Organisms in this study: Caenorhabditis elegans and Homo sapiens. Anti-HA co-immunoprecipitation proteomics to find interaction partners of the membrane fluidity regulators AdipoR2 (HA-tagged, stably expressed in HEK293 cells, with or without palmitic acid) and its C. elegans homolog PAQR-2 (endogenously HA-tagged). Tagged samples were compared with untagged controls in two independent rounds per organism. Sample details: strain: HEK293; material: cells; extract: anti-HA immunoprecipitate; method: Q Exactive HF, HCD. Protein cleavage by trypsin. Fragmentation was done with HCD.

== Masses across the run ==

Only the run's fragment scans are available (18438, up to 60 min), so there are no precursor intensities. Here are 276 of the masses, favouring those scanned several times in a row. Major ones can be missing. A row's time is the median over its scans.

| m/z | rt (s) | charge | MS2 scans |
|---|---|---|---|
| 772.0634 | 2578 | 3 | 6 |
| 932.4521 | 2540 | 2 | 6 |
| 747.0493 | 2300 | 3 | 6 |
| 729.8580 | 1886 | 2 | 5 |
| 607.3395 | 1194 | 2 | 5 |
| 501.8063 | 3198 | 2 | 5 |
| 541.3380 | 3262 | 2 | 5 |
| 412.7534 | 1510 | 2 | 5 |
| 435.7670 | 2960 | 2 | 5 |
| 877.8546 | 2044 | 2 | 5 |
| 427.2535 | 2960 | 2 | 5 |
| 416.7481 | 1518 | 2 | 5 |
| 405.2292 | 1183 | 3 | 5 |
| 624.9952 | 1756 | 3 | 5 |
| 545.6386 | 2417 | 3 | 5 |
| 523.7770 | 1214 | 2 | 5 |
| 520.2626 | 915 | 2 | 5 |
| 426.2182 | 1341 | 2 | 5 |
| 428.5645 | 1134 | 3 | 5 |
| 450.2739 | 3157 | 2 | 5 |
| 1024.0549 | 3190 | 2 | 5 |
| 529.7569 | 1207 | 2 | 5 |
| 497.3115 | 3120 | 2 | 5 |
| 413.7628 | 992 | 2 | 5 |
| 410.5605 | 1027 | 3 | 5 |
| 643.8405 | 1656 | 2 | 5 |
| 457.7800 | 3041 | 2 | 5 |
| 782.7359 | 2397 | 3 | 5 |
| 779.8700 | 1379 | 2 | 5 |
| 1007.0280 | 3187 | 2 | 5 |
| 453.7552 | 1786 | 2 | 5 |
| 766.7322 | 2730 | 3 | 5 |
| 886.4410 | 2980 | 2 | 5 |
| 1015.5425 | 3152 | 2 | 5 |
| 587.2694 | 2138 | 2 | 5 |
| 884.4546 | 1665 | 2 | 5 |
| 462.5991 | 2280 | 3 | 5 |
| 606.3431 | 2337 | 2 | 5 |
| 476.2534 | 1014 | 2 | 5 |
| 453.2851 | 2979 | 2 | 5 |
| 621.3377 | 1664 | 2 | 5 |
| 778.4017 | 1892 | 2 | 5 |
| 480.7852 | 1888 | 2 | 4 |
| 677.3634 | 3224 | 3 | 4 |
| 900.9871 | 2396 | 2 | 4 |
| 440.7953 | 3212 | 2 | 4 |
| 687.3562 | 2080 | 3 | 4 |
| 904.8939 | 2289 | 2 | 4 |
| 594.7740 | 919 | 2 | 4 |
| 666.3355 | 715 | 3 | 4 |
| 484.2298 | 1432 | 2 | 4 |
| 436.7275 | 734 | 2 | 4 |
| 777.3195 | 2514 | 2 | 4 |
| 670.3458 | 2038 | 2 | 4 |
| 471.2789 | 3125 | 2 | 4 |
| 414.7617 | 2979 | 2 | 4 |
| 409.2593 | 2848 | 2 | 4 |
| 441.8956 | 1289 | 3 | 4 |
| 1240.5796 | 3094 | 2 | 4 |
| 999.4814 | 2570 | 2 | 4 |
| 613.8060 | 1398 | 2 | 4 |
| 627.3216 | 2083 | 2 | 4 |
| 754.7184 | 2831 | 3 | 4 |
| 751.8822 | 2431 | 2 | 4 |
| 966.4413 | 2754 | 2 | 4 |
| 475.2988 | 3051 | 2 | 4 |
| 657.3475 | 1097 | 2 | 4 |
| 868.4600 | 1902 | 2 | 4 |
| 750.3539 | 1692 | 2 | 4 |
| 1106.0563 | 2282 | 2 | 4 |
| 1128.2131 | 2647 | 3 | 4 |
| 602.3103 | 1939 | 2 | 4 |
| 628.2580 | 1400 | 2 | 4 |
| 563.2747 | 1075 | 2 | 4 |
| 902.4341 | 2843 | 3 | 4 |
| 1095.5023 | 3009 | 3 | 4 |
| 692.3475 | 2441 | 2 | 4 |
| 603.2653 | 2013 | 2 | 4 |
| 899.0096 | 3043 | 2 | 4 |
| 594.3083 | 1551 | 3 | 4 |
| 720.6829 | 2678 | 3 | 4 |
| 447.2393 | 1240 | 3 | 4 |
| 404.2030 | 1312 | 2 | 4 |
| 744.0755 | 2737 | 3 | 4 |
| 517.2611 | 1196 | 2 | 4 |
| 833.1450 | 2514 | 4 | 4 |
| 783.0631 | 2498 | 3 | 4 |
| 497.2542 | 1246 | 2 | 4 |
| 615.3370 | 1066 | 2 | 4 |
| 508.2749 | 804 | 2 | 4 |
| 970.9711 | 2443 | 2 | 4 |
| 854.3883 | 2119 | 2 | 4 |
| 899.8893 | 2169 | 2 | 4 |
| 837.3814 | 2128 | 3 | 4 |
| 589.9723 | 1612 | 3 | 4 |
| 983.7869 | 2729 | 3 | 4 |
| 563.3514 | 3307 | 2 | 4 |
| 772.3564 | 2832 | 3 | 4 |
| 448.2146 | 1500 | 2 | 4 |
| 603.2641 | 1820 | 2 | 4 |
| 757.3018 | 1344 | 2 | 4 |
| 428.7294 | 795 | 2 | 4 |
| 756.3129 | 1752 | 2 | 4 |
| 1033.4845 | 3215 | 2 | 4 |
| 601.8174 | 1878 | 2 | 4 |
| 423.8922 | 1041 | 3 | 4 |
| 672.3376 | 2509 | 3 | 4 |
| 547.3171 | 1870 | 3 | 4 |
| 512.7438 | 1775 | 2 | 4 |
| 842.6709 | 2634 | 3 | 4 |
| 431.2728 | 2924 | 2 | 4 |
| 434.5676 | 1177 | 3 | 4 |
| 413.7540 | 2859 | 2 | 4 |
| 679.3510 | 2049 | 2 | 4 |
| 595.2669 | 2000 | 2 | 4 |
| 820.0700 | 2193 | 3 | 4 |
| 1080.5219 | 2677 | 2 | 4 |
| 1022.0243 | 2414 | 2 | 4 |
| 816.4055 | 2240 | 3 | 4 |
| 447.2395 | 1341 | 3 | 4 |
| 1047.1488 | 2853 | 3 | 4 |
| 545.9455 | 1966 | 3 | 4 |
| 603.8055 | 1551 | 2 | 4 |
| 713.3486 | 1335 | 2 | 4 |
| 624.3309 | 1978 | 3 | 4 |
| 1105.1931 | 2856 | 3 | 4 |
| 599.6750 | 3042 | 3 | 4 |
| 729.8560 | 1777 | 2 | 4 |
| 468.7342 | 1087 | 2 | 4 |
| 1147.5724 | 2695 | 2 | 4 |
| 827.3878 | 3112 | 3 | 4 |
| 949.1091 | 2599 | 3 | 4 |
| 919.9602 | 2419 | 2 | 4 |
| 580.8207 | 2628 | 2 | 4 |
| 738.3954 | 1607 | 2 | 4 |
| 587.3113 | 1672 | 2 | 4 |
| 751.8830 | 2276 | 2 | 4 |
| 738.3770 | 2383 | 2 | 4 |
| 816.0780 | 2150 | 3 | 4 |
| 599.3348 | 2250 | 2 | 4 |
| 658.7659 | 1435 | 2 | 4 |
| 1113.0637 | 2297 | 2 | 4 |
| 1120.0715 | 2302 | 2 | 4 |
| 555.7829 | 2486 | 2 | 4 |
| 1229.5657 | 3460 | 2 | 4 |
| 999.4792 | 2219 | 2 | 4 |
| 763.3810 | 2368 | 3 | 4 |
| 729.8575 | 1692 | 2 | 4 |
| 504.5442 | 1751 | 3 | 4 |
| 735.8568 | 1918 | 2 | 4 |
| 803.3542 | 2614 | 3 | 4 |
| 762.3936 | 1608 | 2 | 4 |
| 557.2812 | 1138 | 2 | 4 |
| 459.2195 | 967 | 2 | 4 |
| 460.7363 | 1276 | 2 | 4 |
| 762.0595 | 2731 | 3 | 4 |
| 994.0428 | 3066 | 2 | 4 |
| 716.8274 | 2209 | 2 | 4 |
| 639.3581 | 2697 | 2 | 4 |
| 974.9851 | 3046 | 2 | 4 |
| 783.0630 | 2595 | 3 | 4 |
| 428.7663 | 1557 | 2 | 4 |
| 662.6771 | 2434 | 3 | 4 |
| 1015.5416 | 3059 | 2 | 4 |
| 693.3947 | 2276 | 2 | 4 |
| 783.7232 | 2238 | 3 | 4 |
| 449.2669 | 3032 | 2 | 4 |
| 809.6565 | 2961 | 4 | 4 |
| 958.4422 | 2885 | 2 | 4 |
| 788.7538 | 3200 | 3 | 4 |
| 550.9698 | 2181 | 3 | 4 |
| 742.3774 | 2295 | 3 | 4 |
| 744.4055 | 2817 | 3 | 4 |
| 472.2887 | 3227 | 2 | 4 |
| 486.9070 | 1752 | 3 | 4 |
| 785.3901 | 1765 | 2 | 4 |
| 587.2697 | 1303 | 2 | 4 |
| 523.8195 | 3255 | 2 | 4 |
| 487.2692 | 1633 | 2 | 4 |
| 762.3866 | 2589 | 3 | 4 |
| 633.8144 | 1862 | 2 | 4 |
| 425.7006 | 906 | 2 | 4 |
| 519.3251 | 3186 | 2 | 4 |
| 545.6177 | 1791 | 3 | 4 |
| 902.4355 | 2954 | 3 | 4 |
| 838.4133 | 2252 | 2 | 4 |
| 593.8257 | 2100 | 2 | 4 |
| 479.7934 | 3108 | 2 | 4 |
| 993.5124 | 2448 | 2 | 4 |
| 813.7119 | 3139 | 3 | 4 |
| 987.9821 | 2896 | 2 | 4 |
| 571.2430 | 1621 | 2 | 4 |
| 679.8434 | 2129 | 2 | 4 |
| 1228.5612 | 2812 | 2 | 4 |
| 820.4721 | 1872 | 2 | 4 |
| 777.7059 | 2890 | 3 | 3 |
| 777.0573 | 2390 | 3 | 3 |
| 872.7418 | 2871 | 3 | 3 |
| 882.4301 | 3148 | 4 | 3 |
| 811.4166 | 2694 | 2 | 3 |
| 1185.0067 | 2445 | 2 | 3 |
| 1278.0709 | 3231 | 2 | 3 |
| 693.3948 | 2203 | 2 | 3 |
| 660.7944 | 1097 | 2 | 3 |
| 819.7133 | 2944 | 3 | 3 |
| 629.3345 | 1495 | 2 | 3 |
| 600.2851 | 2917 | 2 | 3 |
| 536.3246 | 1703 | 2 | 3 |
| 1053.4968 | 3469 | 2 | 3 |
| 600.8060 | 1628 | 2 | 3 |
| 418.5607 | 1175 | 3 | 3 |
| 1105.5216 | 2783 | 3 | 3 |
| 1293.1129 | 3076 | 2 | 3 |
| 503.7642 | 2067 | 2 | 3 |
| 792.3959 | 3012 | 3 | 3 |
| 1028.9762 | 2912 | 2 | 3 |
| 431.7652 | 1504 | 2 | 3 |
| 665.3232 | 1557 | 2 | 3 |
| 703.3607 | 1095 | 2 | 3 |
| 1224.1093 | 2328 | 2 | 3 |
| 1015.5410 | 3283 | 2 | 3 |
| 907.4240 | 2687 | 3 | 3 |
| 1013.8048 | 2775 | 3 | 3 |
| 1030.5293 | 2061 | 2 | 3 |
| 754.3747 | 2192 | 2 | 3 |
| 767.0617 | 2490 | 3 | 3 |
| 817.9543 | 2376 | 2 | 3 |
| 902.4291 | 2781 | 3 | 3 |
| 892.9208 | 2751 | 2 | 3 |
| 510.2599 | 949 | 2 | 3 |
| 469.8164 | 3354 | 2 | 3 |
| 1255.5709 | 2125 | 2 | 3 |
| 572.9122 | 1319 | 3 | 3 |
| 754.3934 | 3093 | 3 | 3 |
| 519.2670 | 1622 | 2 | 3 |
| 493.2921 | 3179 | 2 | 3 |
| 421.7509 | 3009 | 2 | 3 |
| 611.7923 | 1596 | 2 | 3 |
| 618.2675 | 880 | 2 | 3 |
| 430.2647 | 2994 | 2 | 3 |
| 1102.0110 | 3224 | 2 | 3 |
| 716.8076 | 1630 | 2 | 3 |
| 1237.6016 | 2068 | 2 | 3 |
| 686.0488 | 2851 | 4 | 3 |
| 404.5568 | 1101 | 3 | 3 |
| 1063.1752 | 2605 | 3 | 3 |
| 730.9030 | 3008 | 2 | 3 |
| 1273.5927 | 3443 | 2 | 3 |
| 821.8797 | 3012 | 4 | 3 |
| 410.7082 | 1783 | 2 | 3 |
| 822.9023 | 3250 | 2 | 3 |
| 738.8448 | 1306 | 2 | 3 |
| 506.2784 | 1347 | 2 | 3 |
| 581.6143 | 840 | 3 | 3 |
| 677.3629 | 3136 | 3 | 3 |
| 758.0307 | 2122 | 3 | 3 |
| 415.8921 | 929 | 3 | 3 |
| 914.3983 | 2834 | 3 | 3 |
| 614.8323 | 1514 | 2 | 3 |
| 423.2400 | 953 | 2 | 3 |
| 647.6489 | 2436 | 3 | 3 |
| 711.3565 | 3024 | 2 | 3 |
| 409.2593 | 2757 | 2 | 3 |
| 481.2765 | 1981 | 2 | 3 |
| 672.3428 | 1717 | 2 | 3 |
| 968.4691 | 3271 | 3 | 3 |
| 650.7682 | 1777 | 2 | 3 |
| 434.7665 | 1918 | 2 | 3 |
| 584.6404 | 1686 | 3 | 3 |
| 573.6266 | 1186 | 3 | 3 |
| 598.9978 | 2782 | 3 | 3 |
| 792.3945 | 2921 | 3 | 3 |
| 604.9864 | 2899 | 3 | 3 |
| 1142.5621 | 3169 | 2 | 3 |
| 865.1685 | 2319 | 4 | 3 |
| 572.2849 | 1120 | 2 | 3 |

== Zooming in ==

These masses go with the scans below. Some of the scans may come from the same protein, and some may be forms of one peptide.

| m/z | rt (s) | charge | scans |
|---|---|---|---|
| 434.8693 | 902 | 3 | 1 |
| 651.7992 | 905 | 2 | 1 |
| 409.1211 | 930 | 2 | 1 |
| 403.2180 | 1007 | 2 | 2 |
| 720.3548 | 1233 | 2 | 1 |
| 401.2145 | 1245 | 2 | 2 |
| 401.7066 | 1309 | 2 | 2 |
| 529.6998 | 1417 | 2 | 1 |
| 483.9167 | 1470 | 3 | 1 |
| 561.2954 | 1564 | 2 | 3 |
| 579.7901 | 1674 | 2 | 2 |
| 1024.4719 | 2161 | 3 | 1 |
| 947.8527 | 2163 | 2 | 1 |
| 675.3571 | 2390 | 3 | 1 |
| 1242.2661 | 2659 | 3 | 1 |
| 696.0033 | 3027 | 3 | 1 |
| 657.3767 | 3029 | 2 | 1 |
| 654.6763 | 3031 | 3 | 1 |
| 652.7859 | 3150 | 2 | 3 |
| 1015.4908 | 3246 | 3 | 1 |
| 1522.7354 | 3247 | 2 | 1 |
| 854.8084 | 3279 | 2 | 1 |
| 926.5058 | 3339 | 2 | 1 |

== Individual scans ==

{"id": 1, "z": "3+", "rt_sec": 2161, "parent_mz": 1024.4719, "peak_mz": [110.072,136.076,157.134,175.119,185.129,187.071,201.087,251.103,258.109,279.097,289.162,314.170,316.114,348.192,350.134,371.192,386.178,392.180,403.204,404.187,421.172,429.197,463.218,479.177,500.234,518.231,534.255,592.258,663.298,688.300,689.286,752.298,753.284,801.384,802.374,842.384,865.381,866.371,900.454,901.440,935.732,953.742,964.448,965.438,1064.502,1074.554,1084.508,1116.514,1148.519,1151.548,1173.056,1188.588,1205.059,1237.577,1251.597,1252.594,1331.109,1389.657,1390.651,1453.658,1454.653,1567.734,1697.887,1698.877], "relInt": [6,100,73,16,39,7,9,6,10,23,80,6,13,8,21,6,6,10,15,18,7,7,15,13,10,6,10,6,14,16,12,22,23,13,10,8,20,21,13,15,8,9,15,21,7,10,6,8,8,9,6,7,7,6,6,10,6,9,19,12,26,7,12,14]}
Interpreted peaks: 175.119 y1 +R, 289.162 y2 +N, 404.187 y3 +N(deam), 753.284 y6 +SM(ox)D, 866.371 y7 +L, 965.438 y8 +V, 1064.502 y9 +V, 1151.548 y10 +S, 1252.594 y11 +T, 1454.653 y13 +SD, 1567.734 y14 +I, 386.178 y3-H2O, 251.103 y4-H2O++, 689.286 y6-CH4SO, 802.374 y7-CH4SO, 901.440 y8-CH4SO, 1188.588 y11-CH4SO, 1390.651 y13-CH4SO, 314.170 int. AEL, 316.114 int. DAE, 350.134 int. YDA, 392.180 int. LYD, 429.197 int. DAEL, 463.218 int. LYDA, 479.177 int. YDAE, 110.072 Imm-H, 136.076 Imm-Y
Interpretation: TLYDAELSQMQSHISDTSVVLSM(ox)DN(deam)NR (likely, 75%)

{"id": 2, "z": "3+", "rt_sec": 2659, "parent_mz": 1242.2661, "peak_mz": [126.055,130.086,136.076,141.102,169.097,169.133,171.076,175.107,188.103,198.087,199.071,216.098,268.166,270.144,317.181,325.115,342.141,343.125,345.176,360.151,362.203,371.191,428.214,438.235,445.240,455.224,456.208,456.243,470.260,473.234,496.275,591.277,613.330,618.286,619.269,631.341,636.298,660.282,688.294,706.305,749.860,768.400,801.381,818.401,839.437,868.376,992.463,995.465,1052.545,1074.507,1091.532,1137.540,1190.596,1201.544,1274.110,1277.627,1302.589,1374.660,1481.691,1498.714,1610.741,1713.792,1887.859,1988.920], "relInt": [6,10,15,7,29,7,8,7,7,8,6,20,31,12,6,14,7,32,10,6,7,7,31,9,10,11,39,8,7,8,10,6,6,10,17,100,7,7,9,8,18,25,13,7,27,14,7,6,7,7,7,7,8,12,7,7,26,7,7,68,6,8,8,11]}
Interpreted peaks: 362.203 y3 +NTK, 631.341 y6 +PAT, 768.400 y7 +H, 839.437 y8 +A, 1052.545 y10 +NV, 1201.544 y11 +C(mmts), 1302.589 y12 +T, 1498.714 y14 +PV, 749.860 y14++, 1713.792 y16 +SQ, 1887.859 y18 +SS, 1988.920 y19 +T, 1137.540 y22++ +VSV, 1274.110 y25++ +SSV, 130.086 y1-NH3, 345.176 y3-NH3, 445.240 y4-H2O, 613.330 y6-H2O, 1481.691 y14-NH3, 169.097 b2-H2O, 188.103 int. QS-CO, 198.087 int. QS-H2O, 216.098 int. QS, 270.144 int. PAT, 360.151 int. QSSG, 660.282 int. PVTC(mmts)NV, 136.076 Imm-Y
Interpretation: SVRQSSGLYSLSSVVSVTSSSQPVTC(mmts)NVAHPATNTK (very likely, 90%)

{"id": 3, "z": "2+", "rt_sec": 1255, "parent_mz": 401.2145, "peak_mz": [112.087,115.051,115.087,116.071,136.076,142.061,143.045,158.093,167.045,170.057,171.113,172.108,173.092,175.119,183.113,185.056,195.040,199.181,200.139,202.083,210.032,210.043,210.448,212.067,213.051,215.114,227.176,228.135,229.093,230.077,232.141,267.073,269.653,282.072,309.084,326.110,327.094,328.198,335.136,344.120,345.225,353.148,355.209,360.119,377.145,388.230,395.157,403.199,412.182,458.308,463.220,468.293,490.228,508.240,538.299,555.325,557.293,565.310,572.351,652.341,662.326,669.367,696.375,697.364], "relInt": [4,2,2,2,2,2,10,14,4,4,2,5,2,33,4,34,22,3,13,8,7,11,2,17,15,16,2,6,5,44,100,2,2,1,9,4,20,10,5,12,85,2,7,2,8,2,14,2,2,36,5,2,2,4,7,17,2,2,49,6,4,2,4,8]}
Interpreted peaks: 175.119 y1 +R, 232.141 y2 +G, 345.225 y3 +L, 458.308 y4 +L, 572.351 y5 +N, 230.077 b2 +DN, 344.120 b3 +N, 158.093 y1-NH3, 215.114 y2-NH3, 328.198 y3-NH3, 555.325 y5-NH3, 669.367 y6-NH3, 212.067 b2-H2O, 213.051 b2-NH3, 326.110 b3-H2O, 327.094 b3-NH3, 202.083 a2, 171.113 int. LG, 199.181 int. LL-CO, 200.139 int. NL-CO, 227.176 int. LL, 228.135 int. NL, 229.093 int. NN, 112.087 Imm-R-NH3
Interpretation: DNNLLGR (near certain, 99%)

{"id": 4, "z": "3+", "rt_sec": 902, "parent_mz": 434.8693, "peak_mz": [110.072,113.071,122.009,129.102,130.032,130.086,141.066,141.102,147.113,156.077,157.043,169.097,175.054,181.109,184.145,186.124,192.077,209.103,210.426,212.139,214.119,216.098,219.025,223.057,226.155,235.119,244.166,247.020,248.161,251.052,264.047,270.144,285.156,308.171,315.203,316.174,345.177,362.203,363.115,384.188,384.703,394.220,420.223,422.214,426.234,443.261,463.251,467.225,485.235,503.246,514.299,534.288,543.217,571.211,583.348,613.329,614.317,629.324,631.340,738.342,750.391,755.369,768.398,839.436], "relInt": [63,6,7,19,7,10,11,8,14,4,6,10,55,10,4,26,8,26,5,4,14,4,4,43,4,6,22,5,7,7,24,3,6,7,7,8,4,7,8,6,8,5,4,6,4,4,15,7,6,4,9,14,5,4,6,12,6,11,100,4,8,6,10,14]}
Against scan 2, the neutral mass is about 2422.19 Da lighter. The peaks in common include that scan's y3, y6, y7 and y8.
Interpreted peaks: 147.113 y1 +K, 248.161 y2 +T, 362.203 y3 +N, 463.251 y4 +T, 534.288 y5 +A, 631.340 y6 +P, 316.174 y6++, 768.398 y7 +H, 384.703 y7++, 839.436 y8 +A, 420.223 y8++, 251.052 b2 +TC(mmts), 129.102 y1-H2O, 130.086 y1-NH3, 345.177 y3-NH3, 613.329 y6-H2O, 614.317 y6-NH3, 750.391 y7-H2O, 223.057 a2, 141.102 int. PA-CO, 169.097 int. PA, 181.109 int. AH-CO, 186.124 int. NV-CO, 209.103 int. AH, 214.119 int. NV, 216.098 int. TN, 235.119 int. HP, 264.047 int. C(mmts)N, 270.144 int. PAT, 285.156 int. NVA, 308.171 int. VAH, 363.115 int. C(mmts)NV, 384.188 int. PATN, 422.214 int. NVAH, 485.235 int. PATNT, 110.072 Imm-H
Interpretation: TC(mmts)NVAHPATNTK (near certain, 99%)

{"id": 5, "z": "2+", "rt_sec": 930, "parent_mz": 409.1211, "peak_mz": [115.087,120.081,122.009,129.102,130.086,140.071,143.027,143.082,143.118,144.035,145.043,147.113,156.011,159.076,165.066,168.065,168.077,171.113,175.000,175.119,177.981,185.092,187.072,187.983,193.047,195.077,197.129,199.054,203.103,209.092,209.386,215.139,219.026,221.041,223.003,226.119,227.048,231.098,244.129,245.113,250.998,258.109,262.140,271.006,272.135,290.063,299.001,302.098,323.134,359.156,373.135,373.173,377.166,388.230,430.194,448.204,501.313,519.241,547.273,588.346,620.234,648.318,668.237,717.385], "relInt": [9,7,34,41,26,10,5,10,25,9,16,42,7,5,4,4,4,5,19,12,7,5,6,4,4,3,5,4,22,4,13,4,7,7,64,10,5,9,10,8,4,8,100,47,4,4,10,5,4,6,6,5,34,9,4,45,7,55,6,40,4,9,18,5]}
Interpreted peaks: 147.113 y1 +K, 262.140 y2 +D, 377.166 y3 +D, 448.204 y4 +A, 519.241 y5 +A, 668.237 y6 +C(mmts), 299.001 b2 +C(mmts)C(mmts), 129.102 y1-H2O, 130.086 y1-NH3, 244.129 y2-H2O, 245.113 y2-NH3, 359.156 y3-H2O, 430.194 y4-H2O, 122.009 a1, 271.006 a2, 115.087 int. AA-CO, 143.082 int. AA, 159.076 int. AD-CO, 187.072 int. AD, 193.047 int. C(mmts)A-CO, 221.041 int. C(mmts)A, 258.109 int. AAD, 302.098 int. ADD, 373.135 int. AADD
Interpretation: C(mmts)C(mmts)AADDK (near certain, 99%)

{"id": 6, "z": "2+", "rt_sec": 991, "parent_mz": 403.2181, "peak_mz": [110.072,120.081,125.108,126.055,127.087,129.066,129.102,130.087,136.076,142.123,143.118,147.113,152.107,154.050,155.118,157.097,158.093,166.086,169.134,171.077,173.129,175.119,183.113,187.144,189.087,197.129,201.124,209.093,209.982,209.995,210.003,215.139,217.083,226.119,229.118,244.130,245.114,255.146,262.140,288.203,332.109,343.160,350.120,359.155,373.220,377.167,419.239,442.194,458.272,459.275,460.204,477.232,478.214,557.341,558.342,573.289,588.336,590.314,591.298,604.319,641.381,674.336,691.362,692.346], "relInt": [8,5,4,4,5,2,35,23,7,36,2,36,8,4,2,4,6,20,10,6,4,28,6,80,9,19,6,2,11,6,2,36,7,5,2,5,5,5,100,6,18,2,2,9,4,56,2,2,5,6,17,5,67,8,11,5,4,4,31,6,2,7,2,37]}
Interpreted peaks: 147.113 y1 +K, 262.140 y2 +D, 377.167 y3 +N(deam), 478.214 y4 +T, 591.298 y5 +I, 692.346 y6 +T, 215.139 b2 +IT, 129.102 y1-H2O, 130.087 y1-NH3, 244.130 y2-H2O, 245.114 y2-NH3, 359.155 y3-H2O, 460.204 y4-H2O, 573.289 y5-H2O, 674.336 y6-H2O, 197.129 b2-H2O, 187.144 a2, 189.087 int. TN(deam)-CO, 217.083 int. TN(deam), 332.109 int. TN(deam)D
Interpretation: ITITN(deam)DK (near certain, 99%)

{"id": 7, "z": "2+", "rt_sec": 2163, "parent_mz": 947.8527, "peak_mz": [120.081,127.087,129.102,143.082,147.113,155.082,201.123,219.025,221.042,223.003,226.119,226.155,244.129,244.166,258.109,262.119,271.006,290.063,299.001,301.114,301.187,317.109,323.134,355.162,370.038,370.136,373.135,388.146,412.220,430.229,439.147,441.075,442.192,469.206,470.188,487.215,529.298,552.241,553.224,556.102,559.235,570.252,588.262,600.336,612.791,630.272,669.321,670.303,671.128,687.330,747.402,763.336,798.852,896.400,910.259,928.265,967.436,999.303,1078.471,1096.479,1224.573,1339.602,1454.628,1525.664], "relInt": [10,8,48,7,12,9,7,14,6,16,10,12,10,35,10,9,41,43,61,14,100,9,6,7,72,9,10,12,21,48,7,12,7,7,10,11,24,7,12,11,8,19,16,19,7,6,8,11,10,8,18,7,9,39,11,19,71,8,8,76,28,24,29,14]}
Against scan 5, the neutral mass is about 1077.46 Da heavier. Recurring here: scan 5's b2 and y1. Moved by the same mass: scan 5's y2 to 1339.602 (y12 here), y3 to 1454.628 (y13 here), y4 to 1525.664 (y14 here).
Interpreted peaks: 147.113 y1 +K, 244.166 y2 +P, 301.187 y3 +G, 430.229 y4 +E, 529.298 y5 +V, 600.336 y6 +A, 747.402 y7 +F, 896.400 y8 +C(mmts), 967.436 y9 +A, 1096.479 y10 +E, 1224.573 y11 +K, 612.791 y11++, 1339.602 y12 +D, 670.303 y12++, 1454.628 y13 +D, 1525.664 y14 +A, 763.336 y14++, 798.852 y15++ +A, 299.001 b2 +C(mmts)C(mmts), 370.038 b3 +A, 441.075 b4 +A, 556.102 b5 +D, 671.128 b6 +D, 928.265 b8 +KE, 999.303 b9 +A, 129.102 y1-H2O, 226.155 y2-H2O, 412.220 y4-H2O, 1078.471 y10-H2O, 910.259 b8-H2O, 271.006 a2, 127.087 int. GP-CO, 143.082 int. AA, 155.082 int. GP, 221.042 int. C(mmts)A, 244.129 int. DK, 258.109 int. AAD, 373.135 int. AADD, 439.147 int. AC(mmts)FA, 120.081 Imm-F
Interpretation: C(mmts)C(mmts)AADDKEAC(mmts)FAVEGPK (near certain, 99%)

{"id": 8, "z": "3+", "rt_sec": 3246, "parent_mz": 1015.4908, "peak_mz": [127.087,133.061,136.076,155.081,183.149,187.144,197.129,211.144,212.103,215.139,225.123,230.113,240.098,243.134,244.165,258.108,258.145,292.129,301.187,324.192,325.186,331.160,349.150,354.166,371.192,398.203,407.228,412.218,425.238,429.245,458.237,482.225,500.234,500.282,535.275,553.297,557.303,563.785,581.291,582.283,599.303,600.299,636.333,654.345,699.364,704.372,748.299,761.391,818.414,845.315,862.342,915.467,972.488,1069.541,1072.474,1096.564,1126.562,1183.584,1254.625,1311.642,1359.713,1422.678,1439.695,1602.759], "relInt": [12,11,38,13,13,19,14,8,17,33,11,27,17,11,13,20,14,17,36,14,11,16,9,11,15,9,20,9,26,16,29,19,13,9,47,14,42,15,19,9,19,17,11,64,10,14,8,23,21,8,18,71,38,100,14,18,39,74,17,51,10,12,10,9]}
Interpreted peaks: 244.165 y2 +PK, 301.187 y3 +G, 429.245 y4 +Q, 500.282 y5 +A, 557.303 y6 +G, 704.372 y7 +F, 761.391 y8 +G, 818.414 y9 +G, 915.467 y10 +P, 458.237 y10++, 972.488 y11 +G, 1069.541 y12 +P, 535.275 y12++, 1126.562 y13 +G, 563.785 y13++, 1183.584 y14 +G, 1254.625 y15 +A, 1311.642 y16 +G, 1439.695 y17 +Q, 1602.759 y18 +Y, 243.134 b2 +EL, 500.234 b4 +EQ, 599.303 b5 +V, 748.299 b6 +C(mmts), 862.342 b7 +N, 1072.474 b9 +PI, 412.218 y4-NH3, 1422.678 y17-NH3, 225.123 b2-H2O, 354.166 b3-H2O, 482.225 b4-H2O, 581.291 b5-H2O, 845.315 b7-NH3, 215.139 a2, 127.087 int. GP-CO, 155.081 int. GP, 183.149 int. PI-CO, 211.144 int. PI, 212.103 int. NP, 230.113 int. EQ-CO, 240.098 int. EQ-H2O, 258.108 int. EQ, 258.145 int. ISG, 292.129 int. YQ, 325.186 int. NPI, 349.150 int. YQG, 371.192 int. LEQ, 136.076 Imm-Y
Interpretation: ELEQVC(mmts)NPIISGLYQGAGGPGPGGFGAQGPK (near certain, 99%)

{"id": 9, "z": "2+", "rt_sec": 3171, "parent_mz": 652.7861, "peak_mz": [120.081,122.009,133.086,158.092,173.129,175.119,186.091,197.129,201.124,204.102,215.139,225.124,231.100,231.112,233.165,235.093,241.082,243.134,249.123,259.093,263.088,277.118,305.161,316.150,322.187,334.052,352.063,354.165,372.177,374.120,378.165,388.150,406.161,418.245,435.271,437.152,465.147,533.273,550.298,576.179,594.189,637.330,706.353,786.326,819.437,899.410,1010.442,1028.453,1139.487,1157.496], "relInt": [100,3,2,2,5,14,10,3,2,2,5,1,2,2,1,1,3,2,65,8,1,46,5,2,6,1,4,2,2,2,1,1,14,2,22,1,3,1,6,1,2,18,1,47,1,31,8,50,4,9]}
Interpreted peaks: 175.119 y1 +R, 322.187 y2 +F, 435.271 y3 +L, 550.298 y4 +D, 637.330 y5 +S, 786.326 y6 +C(mmts), 899.410 y7 +L, 1028.453 y8 +E, 1157.496 y9 +E, 277.118 b2 +FE, 406.161 b3 +E, 158.092 y1-NH3, 305.161 y2-NH3, 418.245 y3-NH3, 533.273 y4-NH3, 1010.442 y8-H2O, 1139.487 y9-H2O, 388.150 b3-H2O, 249.123 a2, 378.165 a3, 215.139 int. EL-CO, 225.124 int. EL-H2O, 231.100 int. EE-CO, 235.093 int. LC(mmts)-CO, 241.082 int. EE-H2O, 243.134 int. EL, 259.093 int. EE, 263.088 int. LC(mmts), 316.150 int. SDL, 334.052 int. C(mmts)SD-H2O, 352.063 int. C(mmts)SD, 354.165 int. EEL-H2O, 372.177 int. EEL, 465.147 int. LC(mmts)SD, 120.081 Imm-F
Interpretation: FEELC(mmts)SDLFR (near certain, 99%)

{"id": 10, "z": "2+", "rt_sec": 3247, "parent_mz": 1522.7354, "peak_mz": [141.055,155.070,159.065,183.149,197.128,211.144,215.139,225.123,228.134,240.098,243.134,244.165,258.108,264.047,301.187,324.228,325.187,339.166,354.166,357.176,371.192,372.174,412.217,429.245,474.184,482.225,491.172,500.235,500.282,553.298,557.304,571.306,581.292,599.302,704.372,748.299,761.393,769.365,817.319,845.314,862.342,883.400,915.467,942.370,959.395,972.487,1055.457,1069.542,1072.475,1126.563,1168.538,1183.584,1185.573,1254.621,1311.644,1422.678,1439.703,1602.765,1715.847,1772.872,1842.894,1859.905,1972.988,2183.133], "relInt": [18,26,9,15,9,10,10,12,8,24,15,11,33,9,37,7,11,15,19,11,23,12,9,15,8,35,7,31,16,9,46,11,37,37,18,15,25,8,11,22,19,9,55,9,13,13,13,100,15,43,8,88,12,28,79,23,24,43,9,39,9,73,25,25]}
The same neutral mass as scan 8, in a different charge state and at about the same time. Recurring here: scan 8's y11, y12, y13, y14, y15, y16, y17 and y18.
Interpreted peaks: 244.165 y2 +PK, 301.187 y3 +G, 429.245 y4 +Q, 500.282 y5 +A, 557.304 y6 +G, 704.372 y7 +F, 761.393 y8 +G, 915.467 y10 +PG, 972.487 y11 +G, 1069.542 y12 +P, 1126.563 y13 +G, 1183.584 y14 +G, 1254.621 y15 +A, 1311.644 y16 +G, 1439.703 y17 +Q, 1602.765 y18 +Y, 1715.847 y19 +L, 1772.872 y20 +G, 1859.905 y21 +S, 1972.988 y22 +I, 2183.133 y24 +PI, 243.134 b2 +EL, 372.174 b3 +E, 500.235 b4 +Q, 599.302 b5 +V, 748.299 b6 +C(mmts), 862.342 b7 +N, 959.395 b8 +P, 1072.475 b9 +I, 1185.573 b10 +I, 412.217 y4-NH3, 1422.678 y17-NH3, 225.123 b2-H2O, 354.166 b3-H2O, 482.225 b4-H2O, 581.292 b5-H2O, 845.314 b7-NH3, 942.370 b8-NH3, 1055.457 b9-NH3, 1168.538 b10-NH3, 215.139 a2, 571.306 a5, 183.149 int. PI-CO, 211.144 int. PI, 228.134 int. QV, 240.098 int. EQ-H2O, 258.108 int. EQ, 264.047 int. C(mmts)N, 324.228 int. PII, 325.187 int. NPI, 339.166 int. EQV-H2O, 357.176 int. EQV, 371.192 int. LEQ, 474.184 int. C(mmts)NPI, 491.172 int. QVC(mmts)N
Interpretation: ELEQVC(mmts)NPIISGLYQGAGGPGPGGFGAQGPK (near certain, 99%)

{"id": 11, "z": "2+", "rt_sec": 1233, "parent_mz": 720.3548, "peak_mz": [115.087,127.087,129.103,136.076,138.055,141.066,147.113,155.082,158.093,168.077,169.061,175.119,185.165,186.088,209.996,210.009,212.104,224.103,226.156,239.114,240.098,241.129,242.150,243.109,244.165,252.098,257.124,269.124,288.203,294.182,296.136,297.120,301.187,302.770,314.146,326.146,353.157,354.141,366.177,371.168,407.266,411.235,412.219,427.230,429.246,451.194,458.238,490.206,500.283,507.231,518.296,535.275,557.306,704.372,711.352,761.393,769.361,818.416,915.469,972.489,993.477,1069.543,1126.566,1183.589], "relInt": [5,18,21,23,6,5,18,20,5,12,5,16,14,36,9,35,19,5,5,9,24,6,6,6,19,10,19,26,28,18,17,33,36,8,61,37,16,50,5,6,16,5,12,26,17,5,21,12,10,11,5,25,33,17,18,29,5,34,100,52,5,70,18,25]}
Compared with scan 8, this peptide measures about 1604.76 Da lighter. Recurring here: that scan's y9, y10, y10++, y11, y12, y12++, y13 and y14.
Interpreted peaks: 147.113 y1 +K, 244.165 y2 +P, 301.187 y3 +G, 429.246 y4 +Q, 500.283 y5 +A, 557.306 y6 +G, 704.372 y7 +F, 761.393 y8 +G, 818.416 y9 +G, 915.469 y10 +P, 458.238 y10++, 972.489 y11 +G, 1069.543 y12 +P, 535.275 y12++, 1126.566 y13 +G, 1183.589 y14 +G, 186.088 b2 +QG, 257.124 b3 +A, 314.146 b4 +G, 371.168 b5 +G, 129.103 y1-H2O, 226.156 y2-H2O, 411.235 y4-H2O, 412.219 y4-NH3, 168.077 b2-H2O, 169.061 b2-NH3, 239.114 b3-H2O, 240.098 b3-NH3, 296.136 b4-H2O, 297.120 b4-NH3, 353.157 b5-H2O, 354.141 b5-NH3, 451.194 b6-NH3, 507.231 b7-H2O, 158.093 a2, 711.352 prec-H2O++, 127.087 int. GP-CO, 155.082 int. GP, 212.104 int. GGP, 243.109 int. GAGG, 269.124 int. GGPG, 366.177 int. PGPGG
Interpretation: QGAGGPGPGGFGAQGPK (near certain, 99%)

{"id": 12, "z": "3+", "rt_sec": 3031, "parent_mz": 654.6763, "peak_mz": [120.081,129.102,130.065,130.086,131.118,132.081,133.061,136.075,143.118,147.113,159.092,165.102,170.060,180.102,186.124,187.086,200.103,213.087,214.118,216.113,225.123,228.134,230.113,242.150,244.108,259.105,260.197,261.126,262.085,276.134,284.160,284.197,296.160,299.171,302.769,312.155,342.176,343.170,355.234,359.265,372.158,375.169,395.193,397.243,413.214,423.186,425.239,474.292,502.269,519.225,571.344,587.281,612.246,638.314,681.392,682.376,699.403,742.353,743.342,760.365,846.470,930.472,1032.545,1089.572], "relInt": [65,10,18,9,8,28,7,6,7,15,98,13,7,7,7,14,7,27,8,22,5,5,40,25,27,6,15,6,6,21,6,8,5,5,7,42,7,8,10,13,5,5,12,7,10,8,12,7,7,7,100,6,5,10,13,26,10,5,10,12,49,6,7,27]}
Interpreted peaks: 147.113 y1 +K, 260.197 y2 +L, 359.265 y3 +V, 474.292 y4 +D, 571.344 y5 +P, 699.403 y6 +Q, 846.470 y7 +F, 1032.545 y8 +W, 1089.572 y9 +G, 242.150 b2 +IQ, 355.234 b3 +L, 502.269 b4 +M(ox), 760.365 b7 +NSG, 930.472 b9 +IG, 129.102 y1-H2O, 130.086 y1-NH3, 681.392 y6-H2O, 682.376 y6-NH3, 225.123 b2-NH3, 742.353 b7-H2O, 743.342 b7-NH3, 213.087 int. PD, 216.113 int. GW-CO, 228.134 int. GIG, 244.108 int. GW, 259.105 int. NSG, 261.126 int. LM(ox), 262.085 int. M(ox)N, 276.134 int. FQ, 312.155 int. PDV, 375.169 int. LM(ox)N, 425.239 int. PDVL, 120.081 Imm-F, 159.092 Imm-W
Interpretation: IQLM(ox)NSGIGWFQPDVLK (near certain, 99%)

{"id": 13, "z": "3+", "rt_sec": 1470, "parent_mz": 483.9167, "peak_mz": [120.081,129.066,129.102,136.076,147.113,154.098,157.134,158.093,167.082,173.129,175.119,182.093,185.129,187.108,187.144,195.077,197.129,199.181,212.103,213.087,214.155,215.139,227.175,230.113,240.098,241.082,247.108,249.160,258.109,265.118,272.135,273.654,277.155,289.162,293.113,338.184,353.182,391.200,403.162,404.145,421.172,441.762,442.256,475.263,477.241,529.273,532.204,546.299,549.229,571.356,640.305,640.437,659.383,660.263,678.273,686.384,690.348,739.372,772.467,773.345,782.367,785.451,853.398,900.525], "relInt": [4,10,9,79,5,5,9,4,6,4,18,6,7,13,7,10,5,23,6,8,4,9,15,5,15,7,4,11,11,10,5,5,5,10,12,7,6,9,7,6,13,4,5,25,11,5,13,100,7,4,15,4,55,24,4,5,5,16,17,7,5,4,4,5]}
Interpreted peaks: 175.119 y1 +R, 289.162 y2 +N, 475.263 y3 +K(cm), 546.299 y4 +A, 273.654 y4++, 659.383 y5 +I, 772.467 y6 +L, 900.525 y7 +Q, 258.109 b2 +QE, 421.172 b3 +Y, 678.273 b5 +EQ, 158.093 y1-NH3, 272.135 y2-NH3, 529.273 y4-NH3, 442.256 y7-NH3++, 240.098 b2-H2O, 241.082 b2-NH3, 403.162 b3-H2O, 404.145 b3-NH3, 532.204 b4-H2O, 660.263 b5-H2O, 773.345 b6-H2O, 230.113 a2, 157.134 int. IA-CO, 185.129 int. IA, 199.181 int. LI-CO, 227.175 int. LI, 265.118 int. EY-CO, 293.113 int. EY, 136.076 Imm-Y
Interpretation: QEYEQLIAK(cm)NR (likely, 75%)

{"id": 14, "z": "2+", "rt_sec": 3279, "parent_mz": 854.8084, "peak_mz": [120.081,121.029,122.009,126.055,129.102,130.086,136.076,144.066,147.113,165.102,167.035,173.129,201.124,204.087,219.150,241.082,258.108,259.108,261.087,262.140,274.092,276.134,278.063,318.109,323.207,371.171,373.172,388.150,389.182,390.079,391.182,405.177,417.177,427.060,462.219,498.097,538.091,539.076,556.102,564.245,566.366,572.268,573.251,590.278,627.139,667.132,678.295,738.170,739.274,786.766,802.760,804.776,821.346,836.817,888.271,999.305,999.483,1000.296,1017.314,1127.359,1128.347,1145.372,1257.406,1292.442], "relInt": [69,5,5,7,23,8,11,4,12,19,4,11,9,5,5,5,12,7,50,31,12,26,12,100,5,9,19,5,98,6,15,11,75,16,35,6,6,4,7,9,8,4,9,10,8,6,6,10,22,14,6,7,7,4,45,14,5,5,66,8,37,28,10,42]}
Interpreted peaks: 147.113 y1 +K, 262.140 y2 +D, 391.182 y3 +E, 462.219 y4 +A, 590.278 y5 +Q, 739.274 y6 +C(mmts), 888.271 y7 +C(mmts), 1017.314 y8 +E, 1145.372 y9 +Q, 1292.442 y10 +F, 261.087 b2 +YN(-nh3), 318.109 b3 +G, 417.177 b4 +V, 564.245 b5 +F, 821.346 b7 +QE, 129.102 y1-H2O, 130.086 y1-NH3, 373.172 y3-H2O, 572.268 y5-H2O, 573.251 y5-NH3, 999.305 y8-H2O, 1000.296 y8-NH3, 1127.359 y9-H2O, 1128.347 y9-NH3, 389.182 a4, 258.108 int. QE, 276.134 int. FQ, 278.063 int. C(mmts)Q, 405.177 int. FQE, 427.060 int. C(mmts)C(mmts)Q, 498.097 int. C(mmts)C(mmts)QA, 556.102 int. QEC(mmts)C(mmts), 120.081 Imm-F, 136.076 Imm-Y
Interpretation: YN(-nh3)GVFQEC(mmts)C(mmts)QAEDK (likely, 75%)

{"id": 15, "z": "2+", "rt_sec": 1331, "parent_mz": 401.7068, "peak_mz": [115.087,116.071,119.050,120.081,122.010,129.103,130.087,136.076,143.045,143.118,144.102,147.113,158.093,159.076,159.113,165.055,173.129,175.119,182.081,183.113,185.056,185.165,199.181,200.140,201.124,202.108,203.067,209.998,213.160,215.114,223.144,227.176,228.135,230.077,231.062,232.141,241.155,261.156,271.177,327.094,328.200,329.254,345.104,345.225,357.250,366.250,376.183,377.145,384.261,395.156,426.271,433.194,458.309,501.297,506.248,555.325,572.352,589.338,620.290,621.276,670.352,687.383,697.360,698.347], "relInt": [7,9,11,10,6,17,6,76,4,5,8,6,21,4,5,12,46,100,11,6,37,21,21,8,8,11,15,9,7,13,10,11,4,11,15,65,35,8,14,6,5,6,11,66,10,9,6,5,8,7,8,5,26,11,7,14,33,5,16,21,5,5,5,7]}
Against scan 3, the neutral mass is about 0.98 Da heavier. The peaks in common include that scan's y1, y2, y3, y4 and y5. Moved by the same mass: that scan's b2 to 231.062, b3 to 345.104.
Interpreted peaks: 175.119 y1 +R, 232.141 y2 +G, 345.225 y3 +L, 458.309 y4 +L, 572.352 y5 +N, 687.383 y6 +N(deam), 231.062 b2 +DN(deam), 345.104 b3 +N, 158.093 y1-NH3, 215.114 y2-NH3, 328.200 y3-NH3, 555.325 y5-NH3, 670.352 y6-NH3, 327.094 b3-H2O, 203.067 a2
Interpretation: DN(deam)NLLGR (near certain, 99%)

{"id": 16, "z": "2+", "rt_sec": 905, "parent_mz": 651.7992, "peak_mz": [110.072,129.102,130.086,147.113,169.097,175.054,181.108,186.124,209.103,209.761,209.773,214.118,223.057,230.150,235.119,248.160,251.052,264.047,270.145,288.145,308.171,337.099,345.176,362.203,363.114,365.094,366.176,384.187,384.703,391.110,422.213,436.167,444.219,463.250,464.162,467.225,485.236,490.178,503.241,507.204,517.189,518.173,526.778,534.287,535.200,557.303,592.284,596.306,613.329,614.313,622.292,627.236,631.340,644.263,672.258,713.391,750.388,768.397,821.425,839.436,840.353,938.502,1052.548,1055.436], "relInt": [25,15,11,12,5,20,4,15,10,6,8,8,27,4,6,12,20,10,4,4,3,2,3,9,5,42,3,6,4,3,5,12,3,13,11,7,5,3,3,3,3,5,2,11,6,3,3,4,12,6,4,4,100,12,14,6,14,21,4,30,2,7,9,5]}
The same neutral mass as scan 4, at another charge and at about the same time. Recurring here: that scan's y2, y3, y4, y5, y6, y7, y7++ and y8.
Interpreted peaks: 147.113 y1 +K, 248.160 y2 +T, 362.203 y3 +N, 463.250 y4 +T, 534.287 y5 +A, 631.340 y6 +P, 768.397 y7 +H, 384.703 y7++, 839.436 y8 +A, 938.502 y9 +V, 1052.548 y10 +N, 526.778 y10++, 251.052 b2 +TC(mmts), 365.094 b3 +N, 464.162 b4 +V, 535.200 b5 +A, 672.258 b6 +H, 840.353 b8 +PA, 1055.436 b10 +TN, 129.102 y1-H2O, 130.086 y1-NH3, 230.150 y2-H2O, 345.176 y3-NH3, 613.329 y6-H2O, 614.313 y6-NH3, 750.388 y7-H2O, 821.425 y8-H2O, 517.189 b5-H2O, 518.173 b5-NH3, 223.057 a2, 337.099 a3, 436.167 a4, 507.204 a5, 644.263 a6, 169.097 int. PA, 181.108 int. AH-CO, 186.124 int. NV-CO, 209.103 int. AH, 214.118 int. NV, 235.119 int. HP, 264.047 int. C(mmts)N, 270.145 int. PAT, 308.171 int. VAH, 363.114 int. C(mmts)NV, 384.187 int. PATN, 422.213 int. NVAH, 485.236 int. PATNT, 110.072 Imm-H
Interpretation: TC(mmts)NVAHPATNTK (near certain, 99%)

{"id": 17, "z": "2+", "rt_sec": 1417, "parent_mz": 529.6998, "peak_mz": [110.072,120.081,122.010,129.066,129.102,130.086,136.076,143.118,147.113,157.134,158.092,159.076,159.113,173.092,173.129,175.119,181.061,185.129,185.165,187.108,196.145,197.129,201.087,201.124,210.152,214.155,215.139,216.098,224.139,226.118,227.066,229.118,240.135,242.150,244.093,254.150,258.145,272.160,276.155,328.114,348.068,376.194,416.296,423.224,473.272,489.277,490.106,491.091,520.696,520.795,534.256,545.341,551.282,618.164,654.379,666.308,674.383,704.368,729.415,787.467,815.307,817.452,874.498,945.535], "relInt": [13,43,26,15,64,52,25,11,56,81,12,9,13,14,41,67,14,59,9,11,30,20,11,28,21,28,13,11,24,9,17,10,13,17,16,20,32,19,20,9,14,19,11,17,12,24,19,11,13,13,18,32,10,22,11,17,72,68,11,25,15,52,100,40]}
Interpreted peaks: 147.113 y1 +K, 276.155 y2 +E, 423.224 y3 +F, 551.282 y4 +Q, 666.308 y5 +D, 815.307 y6 +C(mmts), 244.093 b2 +QN(deam), 129.102 y1-H2O, 130.086 y1-NH3, 258.145 y2-H2O, 534.256 y4-NH3, 227.066 b2-NH3, 490.106 b4-H2O, 491.091 b4-NH3, 618.164 b5-H2O, 216.098 a2, 520.696 prec-H2O++, 120.081 Imm-F
Interpretation: QN(deam)C(mmts)DQFEK (very likely, 90%) / Q(deam)NC(mmts)DQFEK (long shot, 5%)
Localization is not certain.

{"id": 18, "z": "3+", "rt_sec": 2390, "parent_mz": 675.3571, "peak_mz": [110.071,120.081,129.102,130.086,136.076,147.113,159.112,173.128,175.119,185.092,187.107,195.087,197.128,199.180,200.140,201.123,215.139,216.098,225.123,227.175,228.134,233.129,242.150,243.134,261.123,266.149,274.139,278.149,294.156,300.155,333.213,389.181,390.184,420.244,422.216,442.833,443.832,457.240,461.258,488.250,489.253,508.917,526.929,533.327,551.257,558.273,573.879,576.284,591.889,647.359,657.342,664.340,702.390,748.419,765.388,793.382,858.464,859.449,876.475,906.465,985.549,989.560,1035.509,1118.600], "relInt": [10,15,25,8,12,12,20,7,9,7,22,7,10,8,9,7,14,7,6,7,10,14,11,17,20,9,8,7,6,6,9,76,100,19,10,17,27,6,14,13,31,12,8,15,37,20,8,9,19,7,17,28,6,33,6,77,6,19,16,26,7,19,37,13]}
Interpreted peaks: 147.113 y1 +K, 333.213 y2 +K(cm), 420.244 y3 +S, 533.327 y4 +L, 748.419 y6 +SQ, 876.475 y7 +Q, 989.560 y8 +L, 1118.600 y9 +E, 195.087 b2 +HG, 294.156 b3 +V, 422.216 b4 +Q, 551.257 b5 +E, 664.340 b6 +L, 793.382 b7 +E, 906.465 b8 +I, 1035.509 b9 +E, 129.102 y1-H2O, 130.086 y1-NH3, 858.464 y7-H2O, 859.449 y7-NH3, 765.388 a7, 457.240 int. LQSQ, 110.071 Imm-H
Interpretation: HGVQELEIELQSQLSK(cm)K (likely, 75%)

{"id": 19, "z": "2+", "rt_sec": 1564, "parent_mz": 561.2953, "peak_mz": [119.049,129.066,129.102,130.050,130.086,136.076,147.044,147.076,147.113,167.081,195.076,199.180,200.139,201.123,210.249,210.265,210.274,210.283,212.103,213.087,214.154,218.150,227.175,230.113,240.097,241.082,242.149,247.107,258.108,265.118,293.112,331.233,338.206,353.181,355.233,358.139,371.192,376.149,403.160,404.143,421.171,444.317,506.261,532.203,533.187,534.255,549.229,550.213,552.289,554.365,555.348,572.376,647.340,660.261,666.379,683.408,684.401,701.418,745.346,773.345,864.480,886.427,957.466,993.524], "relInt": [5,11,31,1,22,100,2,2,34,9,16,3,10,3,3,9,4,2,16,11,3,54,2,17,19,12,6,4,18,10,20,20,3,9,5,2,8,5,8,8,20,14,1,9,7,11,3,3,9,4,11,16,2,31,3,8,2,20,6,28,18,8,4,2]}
Interpreted peaks: 147.113 y1 +K, 218.150 y2 +A, 331.233 y3 +I, 444.317 y4 +L, 572.376 y5 +Q, 701.418 y6 +E, 864.480 y7 +Y, 993.524 y8 +E, 258.108 b2 +QE, 421.171 b3 +Y, 550.213 b4 +E, 129.102 y1-H2O, 130.086 y1-NH3, 200.139 y2-H2O, 201.123 y2-NH3, 555.348 y5-NH3, 683.408 y6-H2O, 240.097 b2-H2O, 241.082 b2-NH3, 403.160 b3-H2O, 404.143 b3-NH3, 532.203 b4-H2O, 533.187 b4-NH3, 660.261 b5-H2O, 773.345 b6-H2O, 886.427 b7-H2O, 957.466 b8-H2O, 230.113 a2, 552.289 prec-H2O++, 199.180 int. LI-CO, 214.154 int. QL-CO, 227.175 int. LI, 242.149 int. QL, 265.118 int. EY-CO, 293.112 int. EY, 353.181 int. EQL-H2O, 355.233 int. QLI, 371.192 int. EQL, 534.255 int. YEQL, 136.076 Imm-Y
Interpretation: QEYEQLIAK (near certain, 99%)

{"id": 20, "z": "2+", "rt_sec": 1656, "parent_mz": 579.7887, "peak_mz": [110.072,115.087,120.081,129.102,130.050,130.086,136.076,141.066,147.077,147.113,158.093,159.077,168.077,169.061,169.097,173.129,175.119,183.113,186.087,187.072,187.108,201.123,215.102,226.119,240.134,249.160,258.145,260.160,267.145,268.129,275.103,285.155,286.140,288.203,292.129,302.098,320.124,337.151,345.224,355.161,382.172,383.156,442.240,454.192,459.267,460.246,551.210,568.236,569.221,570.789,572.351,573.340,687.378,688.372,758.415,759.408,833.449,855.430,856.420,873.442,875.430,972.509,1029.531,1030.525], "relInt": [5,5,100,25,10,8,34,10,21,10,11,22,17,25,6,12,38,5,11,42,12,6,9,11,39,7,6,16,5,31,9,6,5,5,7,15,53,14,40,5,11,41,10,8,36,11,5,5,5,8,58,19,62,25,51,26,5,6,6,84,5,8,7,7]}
Interpreted peaks: 175.119 y1 +R, 288.203 y2 +L, 345.224 y3 +G, 459.267 y4 +N, 572.351 y5 +I, 687.378 y6 +D, 758.415 y7 +A, 873.442 y8 +D, 972.509 y9 +V, 1029.531 y10 +G, 186.087 b2 +QG, 285.155 b3 +V, 442.240 y4-NH3, 855.430 y8-H2O, 856.420 y8-NH3, 168.077 b2-H2O, 169.061 b2-NH3, 267.145 b3-H2O, 268.129 b3-NH3, 382.172 b4-H2O, 383.156 b4-NH3, 454.192 b5-NH3, 568.236 b6-H2O, 569.221 b6-NH3, 158.093 a2, 570.789 prec-NH3++, 159.077 int. DA-CO, 187.072 int. DA, 187.108 int. VD-CO, 215.102 int. VD, 286.140 int. VDA, 302.098 int. DAD
Interpretation: QGVDADINGLR via the M+1 peak (likely, 70%) / Q(deam)GVDADINGLR (long shot, 15%)
The 1 Da shift has two readings: isotope or deamidation.

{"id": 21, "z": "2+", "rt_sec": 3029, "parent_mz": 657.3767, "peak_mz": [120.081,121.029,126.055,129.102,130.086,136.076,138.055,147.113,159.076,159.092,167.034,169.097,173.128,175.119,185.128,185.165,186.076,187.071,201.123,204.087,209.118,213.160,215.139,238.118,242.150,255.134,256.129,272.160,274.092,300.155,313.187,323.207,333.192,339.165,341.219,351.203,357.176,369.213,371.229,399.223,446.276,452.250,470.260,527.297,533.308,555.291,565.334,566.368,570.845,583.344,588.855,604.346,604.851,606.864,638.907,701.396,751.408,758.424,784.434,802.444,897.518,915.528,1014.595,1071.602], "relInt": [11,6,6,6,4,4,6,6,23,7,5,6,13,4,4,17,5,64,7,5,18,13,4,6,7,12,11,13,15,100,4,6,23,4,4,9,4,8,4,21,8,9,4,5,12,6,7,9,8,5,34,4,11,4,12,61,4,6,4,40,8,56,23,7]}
Interpreted peaks: 147.113 y1 +K, 333.192 y2 +W, 446.276 y3 +L, 533.308 y4 +S, 604.346 y5 +A, 701.396 y6 +P, 351.203 y6++, 802.444 y7 +T, 915.528 y8 +L, 1014.595 y9 +V, 187.071 b2 +DA, 300.155 b3 +L, 399.223 b4 +V, 129.102 y1-H2O, 130.086 y1-NH3, 784.434 y7-H2O, 897.518 y8-H2O, 159.076 a2, 272.160 a3, 371.229 a4, 169.097 int. PA, 173.128 int. SL-CO, 185.128 int. AL, 185.165 int. LV-CO, 201.123 int. SL, 213.160 int. LV, 215.139 int. LT, 238.118 int. PAS-H2O, 256.129 int. PAS, 357.176 int. TPAS, 369.213 int. PASL, 555.291 int. PASLW, 159.092 Imm-W
Interpretation: DALVLTPASLWK (near certain, 99%)

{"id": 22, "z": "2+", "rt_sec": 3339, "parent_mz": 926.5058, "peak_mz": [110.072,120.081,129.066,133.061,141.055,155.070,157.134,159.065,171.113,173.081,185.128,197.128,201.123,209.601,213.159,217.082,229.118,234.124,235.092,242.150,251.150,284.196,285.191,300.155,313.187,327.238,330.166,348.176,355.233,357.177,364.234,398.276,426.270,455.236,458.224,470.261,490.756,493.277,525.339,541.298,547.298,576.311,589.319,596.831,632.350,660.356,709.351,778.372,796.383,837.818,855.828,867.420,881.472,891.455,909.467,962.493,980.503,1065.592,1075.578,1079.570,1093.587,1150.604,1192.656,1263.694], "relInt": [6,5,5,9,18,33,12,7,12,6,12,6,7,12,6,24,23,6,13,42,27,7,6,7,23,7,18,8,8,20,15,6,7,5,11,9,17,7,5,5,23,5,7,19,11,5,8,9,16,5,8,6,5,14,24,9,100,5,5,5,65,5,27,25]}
Interpreted peaks: 235.092 y2 +DT, 348.176 y3 +L, 589.319 y6 +LGA, 660.356 y7 +A, 251.150 b2 +LH, 364.234 b3 +L, 493.277 b4 +E, 709.351 b6 +TD, 796.383 b7 +S, 909.467 b8 +L, 980.503 b9 +A, 490.756 b9++, 1093.587 b10 +L, 547.298 b10++, 1192.656 b11 +V, 596.831 b11++, 1263.694 b12 +A, 632.350 b12++, 217.082 y2-H2O, 330.166 y3-H2O, 458.224 y5-H2O, 576.311 b5-H2O, 778.372 b7-H2O, 891.455 b8-H2O, 962.493 b9-H2O, 1075.578 b10-H2O, 881.472 a8, 1065.592 a10, 129.066 int. GA, 157.134 int. LA-CO, 171.113 int. VA, 185.128 int. LA, 201.123 int. SL, 213.159 int. LV, 229.118 int. LD, 242.150 int. ALG, 284.196 int. ALV, 300.155 int. ALD, 313.187 int. ALGA, 355.233 int. ALVA, 357.177 int. GALD, 110.072 Imm-H
Interpretation: LHLETDSLALVALGALDT (near certain, 99%)

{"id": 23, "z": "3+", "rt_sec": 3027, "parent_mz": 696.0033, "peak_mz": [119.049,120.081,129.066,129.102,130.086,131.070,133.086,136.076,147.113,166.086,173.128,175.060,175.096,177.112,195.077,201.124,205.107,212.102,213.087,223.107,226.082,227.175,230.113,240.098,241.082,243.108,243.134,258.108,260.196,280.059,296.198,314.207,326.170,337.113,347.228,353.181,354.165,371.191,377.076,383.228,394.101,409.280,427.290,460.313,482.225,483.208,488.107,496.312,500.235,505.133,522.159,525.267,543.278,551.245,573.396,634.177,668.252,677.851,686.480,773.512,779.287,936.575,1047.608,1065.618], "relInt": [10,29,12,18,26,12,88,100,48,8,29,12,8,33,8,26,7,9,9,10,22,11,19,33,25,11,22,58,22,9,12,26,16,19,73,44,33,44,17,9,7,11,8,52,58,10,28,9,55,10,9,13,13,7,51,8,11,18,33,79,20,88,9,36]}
Interpreted peaks: 147.113 y1 +K, 260.196 y2 +I, 347.228 y3 +S, 460.313 y4 +L, 573.396 y5 +L, 686.480 y6 +L, 773.512 y7 +S, 936.575 y8 +Y, 1065.618 y9 +E, 258.108 b2 +QE, 371.191 b3 +I, 500.235 b4 +E, 779.287 b6 +C(triox)Q, 129.102 y1-H2O, 130.086 y1-NH3, 1047.608 y9-H2O, 240.098 b2-H2O, 241.082 b2-NH3, 353.181 b3-H2O, 354.165 b3-NH3, 482.225 b4-H2O, 483.208 b4-NH3, 230.113 a2, 173.128 int. SL-CO, 201.124 int. SL, 227.175 int. LL, 243.108 int. QN, 243.134 int. EI, 280.059 int. C(triox)Q, 296.198 int. SLL-H2O, 314.207 int. SLL, 394.101 int. C(triox)QN, 427.290 int. SLLL, 522.159 int. C(triox)QNQ, 136.076 Imm-Y
Interpretation: QEIEC(triox)QNQEYSLLLSIK (very likely, 85%)

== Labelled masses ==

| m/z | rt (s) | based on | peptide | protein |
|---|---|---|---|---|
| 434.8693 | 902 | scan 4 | TC(mmts)NVAHPATNTK | - |
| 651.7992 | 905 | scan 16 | TC(mmts)NVAHPATNTK | - |
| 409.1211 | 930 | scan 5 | C(mmts)C(mmts)AADDK | ALB of Bos taurus, a contaminant |
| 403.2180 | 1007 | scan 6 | ITITN(deam)DK | HSPA1A (or a close relative) |
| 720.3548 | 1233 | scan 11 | QGAGGPGPGGFGAQGPK | HSPA1A |
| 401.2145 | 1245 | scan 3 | DNNLLGR | HSPA1A (or a close relative) |
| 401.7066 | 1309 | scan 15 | DN(deam)NLLGR | HSPA1A (or a close relative) |
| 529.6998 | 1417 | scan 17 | QN(deam)C(mmts)DQFEK (site uncertain) | ALB of Bos taurus, a contaminant |
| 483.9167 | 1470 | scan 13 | QEYEQLIAK(cm)NR (uncertain) | KRT9 (or a close relative), a contaminant, if the peptide is right |
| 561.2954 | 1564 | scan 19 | QEYEQLIAK | KRT9 (or a close relative), a contaminant |
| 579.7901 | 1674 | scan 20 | QGVDADINGLR via the M+1 peak (uncertain) | KRT9 (or a close relative), a contaminant |
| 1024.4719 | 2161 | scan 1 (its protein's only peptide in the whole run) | TLYDAELSQMQSHISDTSVVLSM(ox)DN(deam)NR (uncertain) | KRT3 (or a close relative), a contaminant, if the peptide is right (rests on one peptide) |
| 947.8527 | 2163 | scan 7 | C(mmts)C(mmts)AADDKEAC(mmts)FAVEGPK | ALB of Bos taurus, a contaminant |
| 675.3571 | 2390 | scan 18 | HGVQELEIELQSQLSK(cm)K (uncertain) | KRT9 (or a close relative), a contaminant, if the peptide is right |
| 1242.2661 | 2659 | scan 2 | SVRQSSGLYSLSSVVSVTSSSQPVTC(mmts)NVAHPATNTK | - |
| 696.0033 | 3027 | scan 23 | QEIEC(triox)QNQEYSLLLSIK | KRT9 (or a close relative), a contaminant |
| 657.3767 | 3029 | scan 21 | DALVLTPASLWK | BPIFB1 |
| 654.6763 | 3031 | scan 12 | IQLM(ox)NSGIGWFQPDVLK | BPIFB1 |
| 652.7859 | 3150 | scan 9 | FEELC(mmts)SDLFR | HSPA1A (or a close relative) |
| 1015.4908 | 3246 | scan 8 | ELEQVC(mmts)NPIISGLYQGAGGPGPGGFGAQGPK | HSPA1A |
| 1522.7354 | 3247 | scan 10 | ELEQVC(mmts)NPIISGLYQGAGGPGPGGFGAQGPK | HSPA1A |
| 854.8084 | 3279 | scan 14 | YN(-nh3)GVFQEC(mmts)C(mmts)QAEDK (uncertain) | ALB of Bos taurus, a contaminant, if the peptide is right |
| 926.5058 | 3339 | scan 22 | LHLETDSLALVALGALDT | C4B (or a close relative) |

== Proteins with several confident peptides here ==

- Scans 3, 6, 8, 9, 10, 11 and 15: 5 peptides of Heat shock 70 kDa protein 1A (HSPA1A, P0DMV8). These scans cover residues 302-311, 452-458, 501-507 and 598-628 of its 641 residues. 3 of the peptides could also come from a close relative.
- Scans 5, 7 and 17: 3 peptides of Albumin (ALB, P02769, Bos taurus), a common contaminant. These scans cover residues 413-420 and 581-597 of its 607 residues. Scan 14 may belong here too.
- Scans 12 and 21: 2 peptides of BPI fold-containing family B member 1 (BPIFB1, Q8TDL5). These scans cover residues 407-423 and 466-477 of its 484 residues.
- Scans 19, 20 and 23: 3 peptides of Keratin, type I cytoskeletal 9 (KRT9, P35527), a common contaminant. These scans cover residues 251-261, 328-336 and 428-444 of its 623 residues. Scans 13 and 18 may belong here too.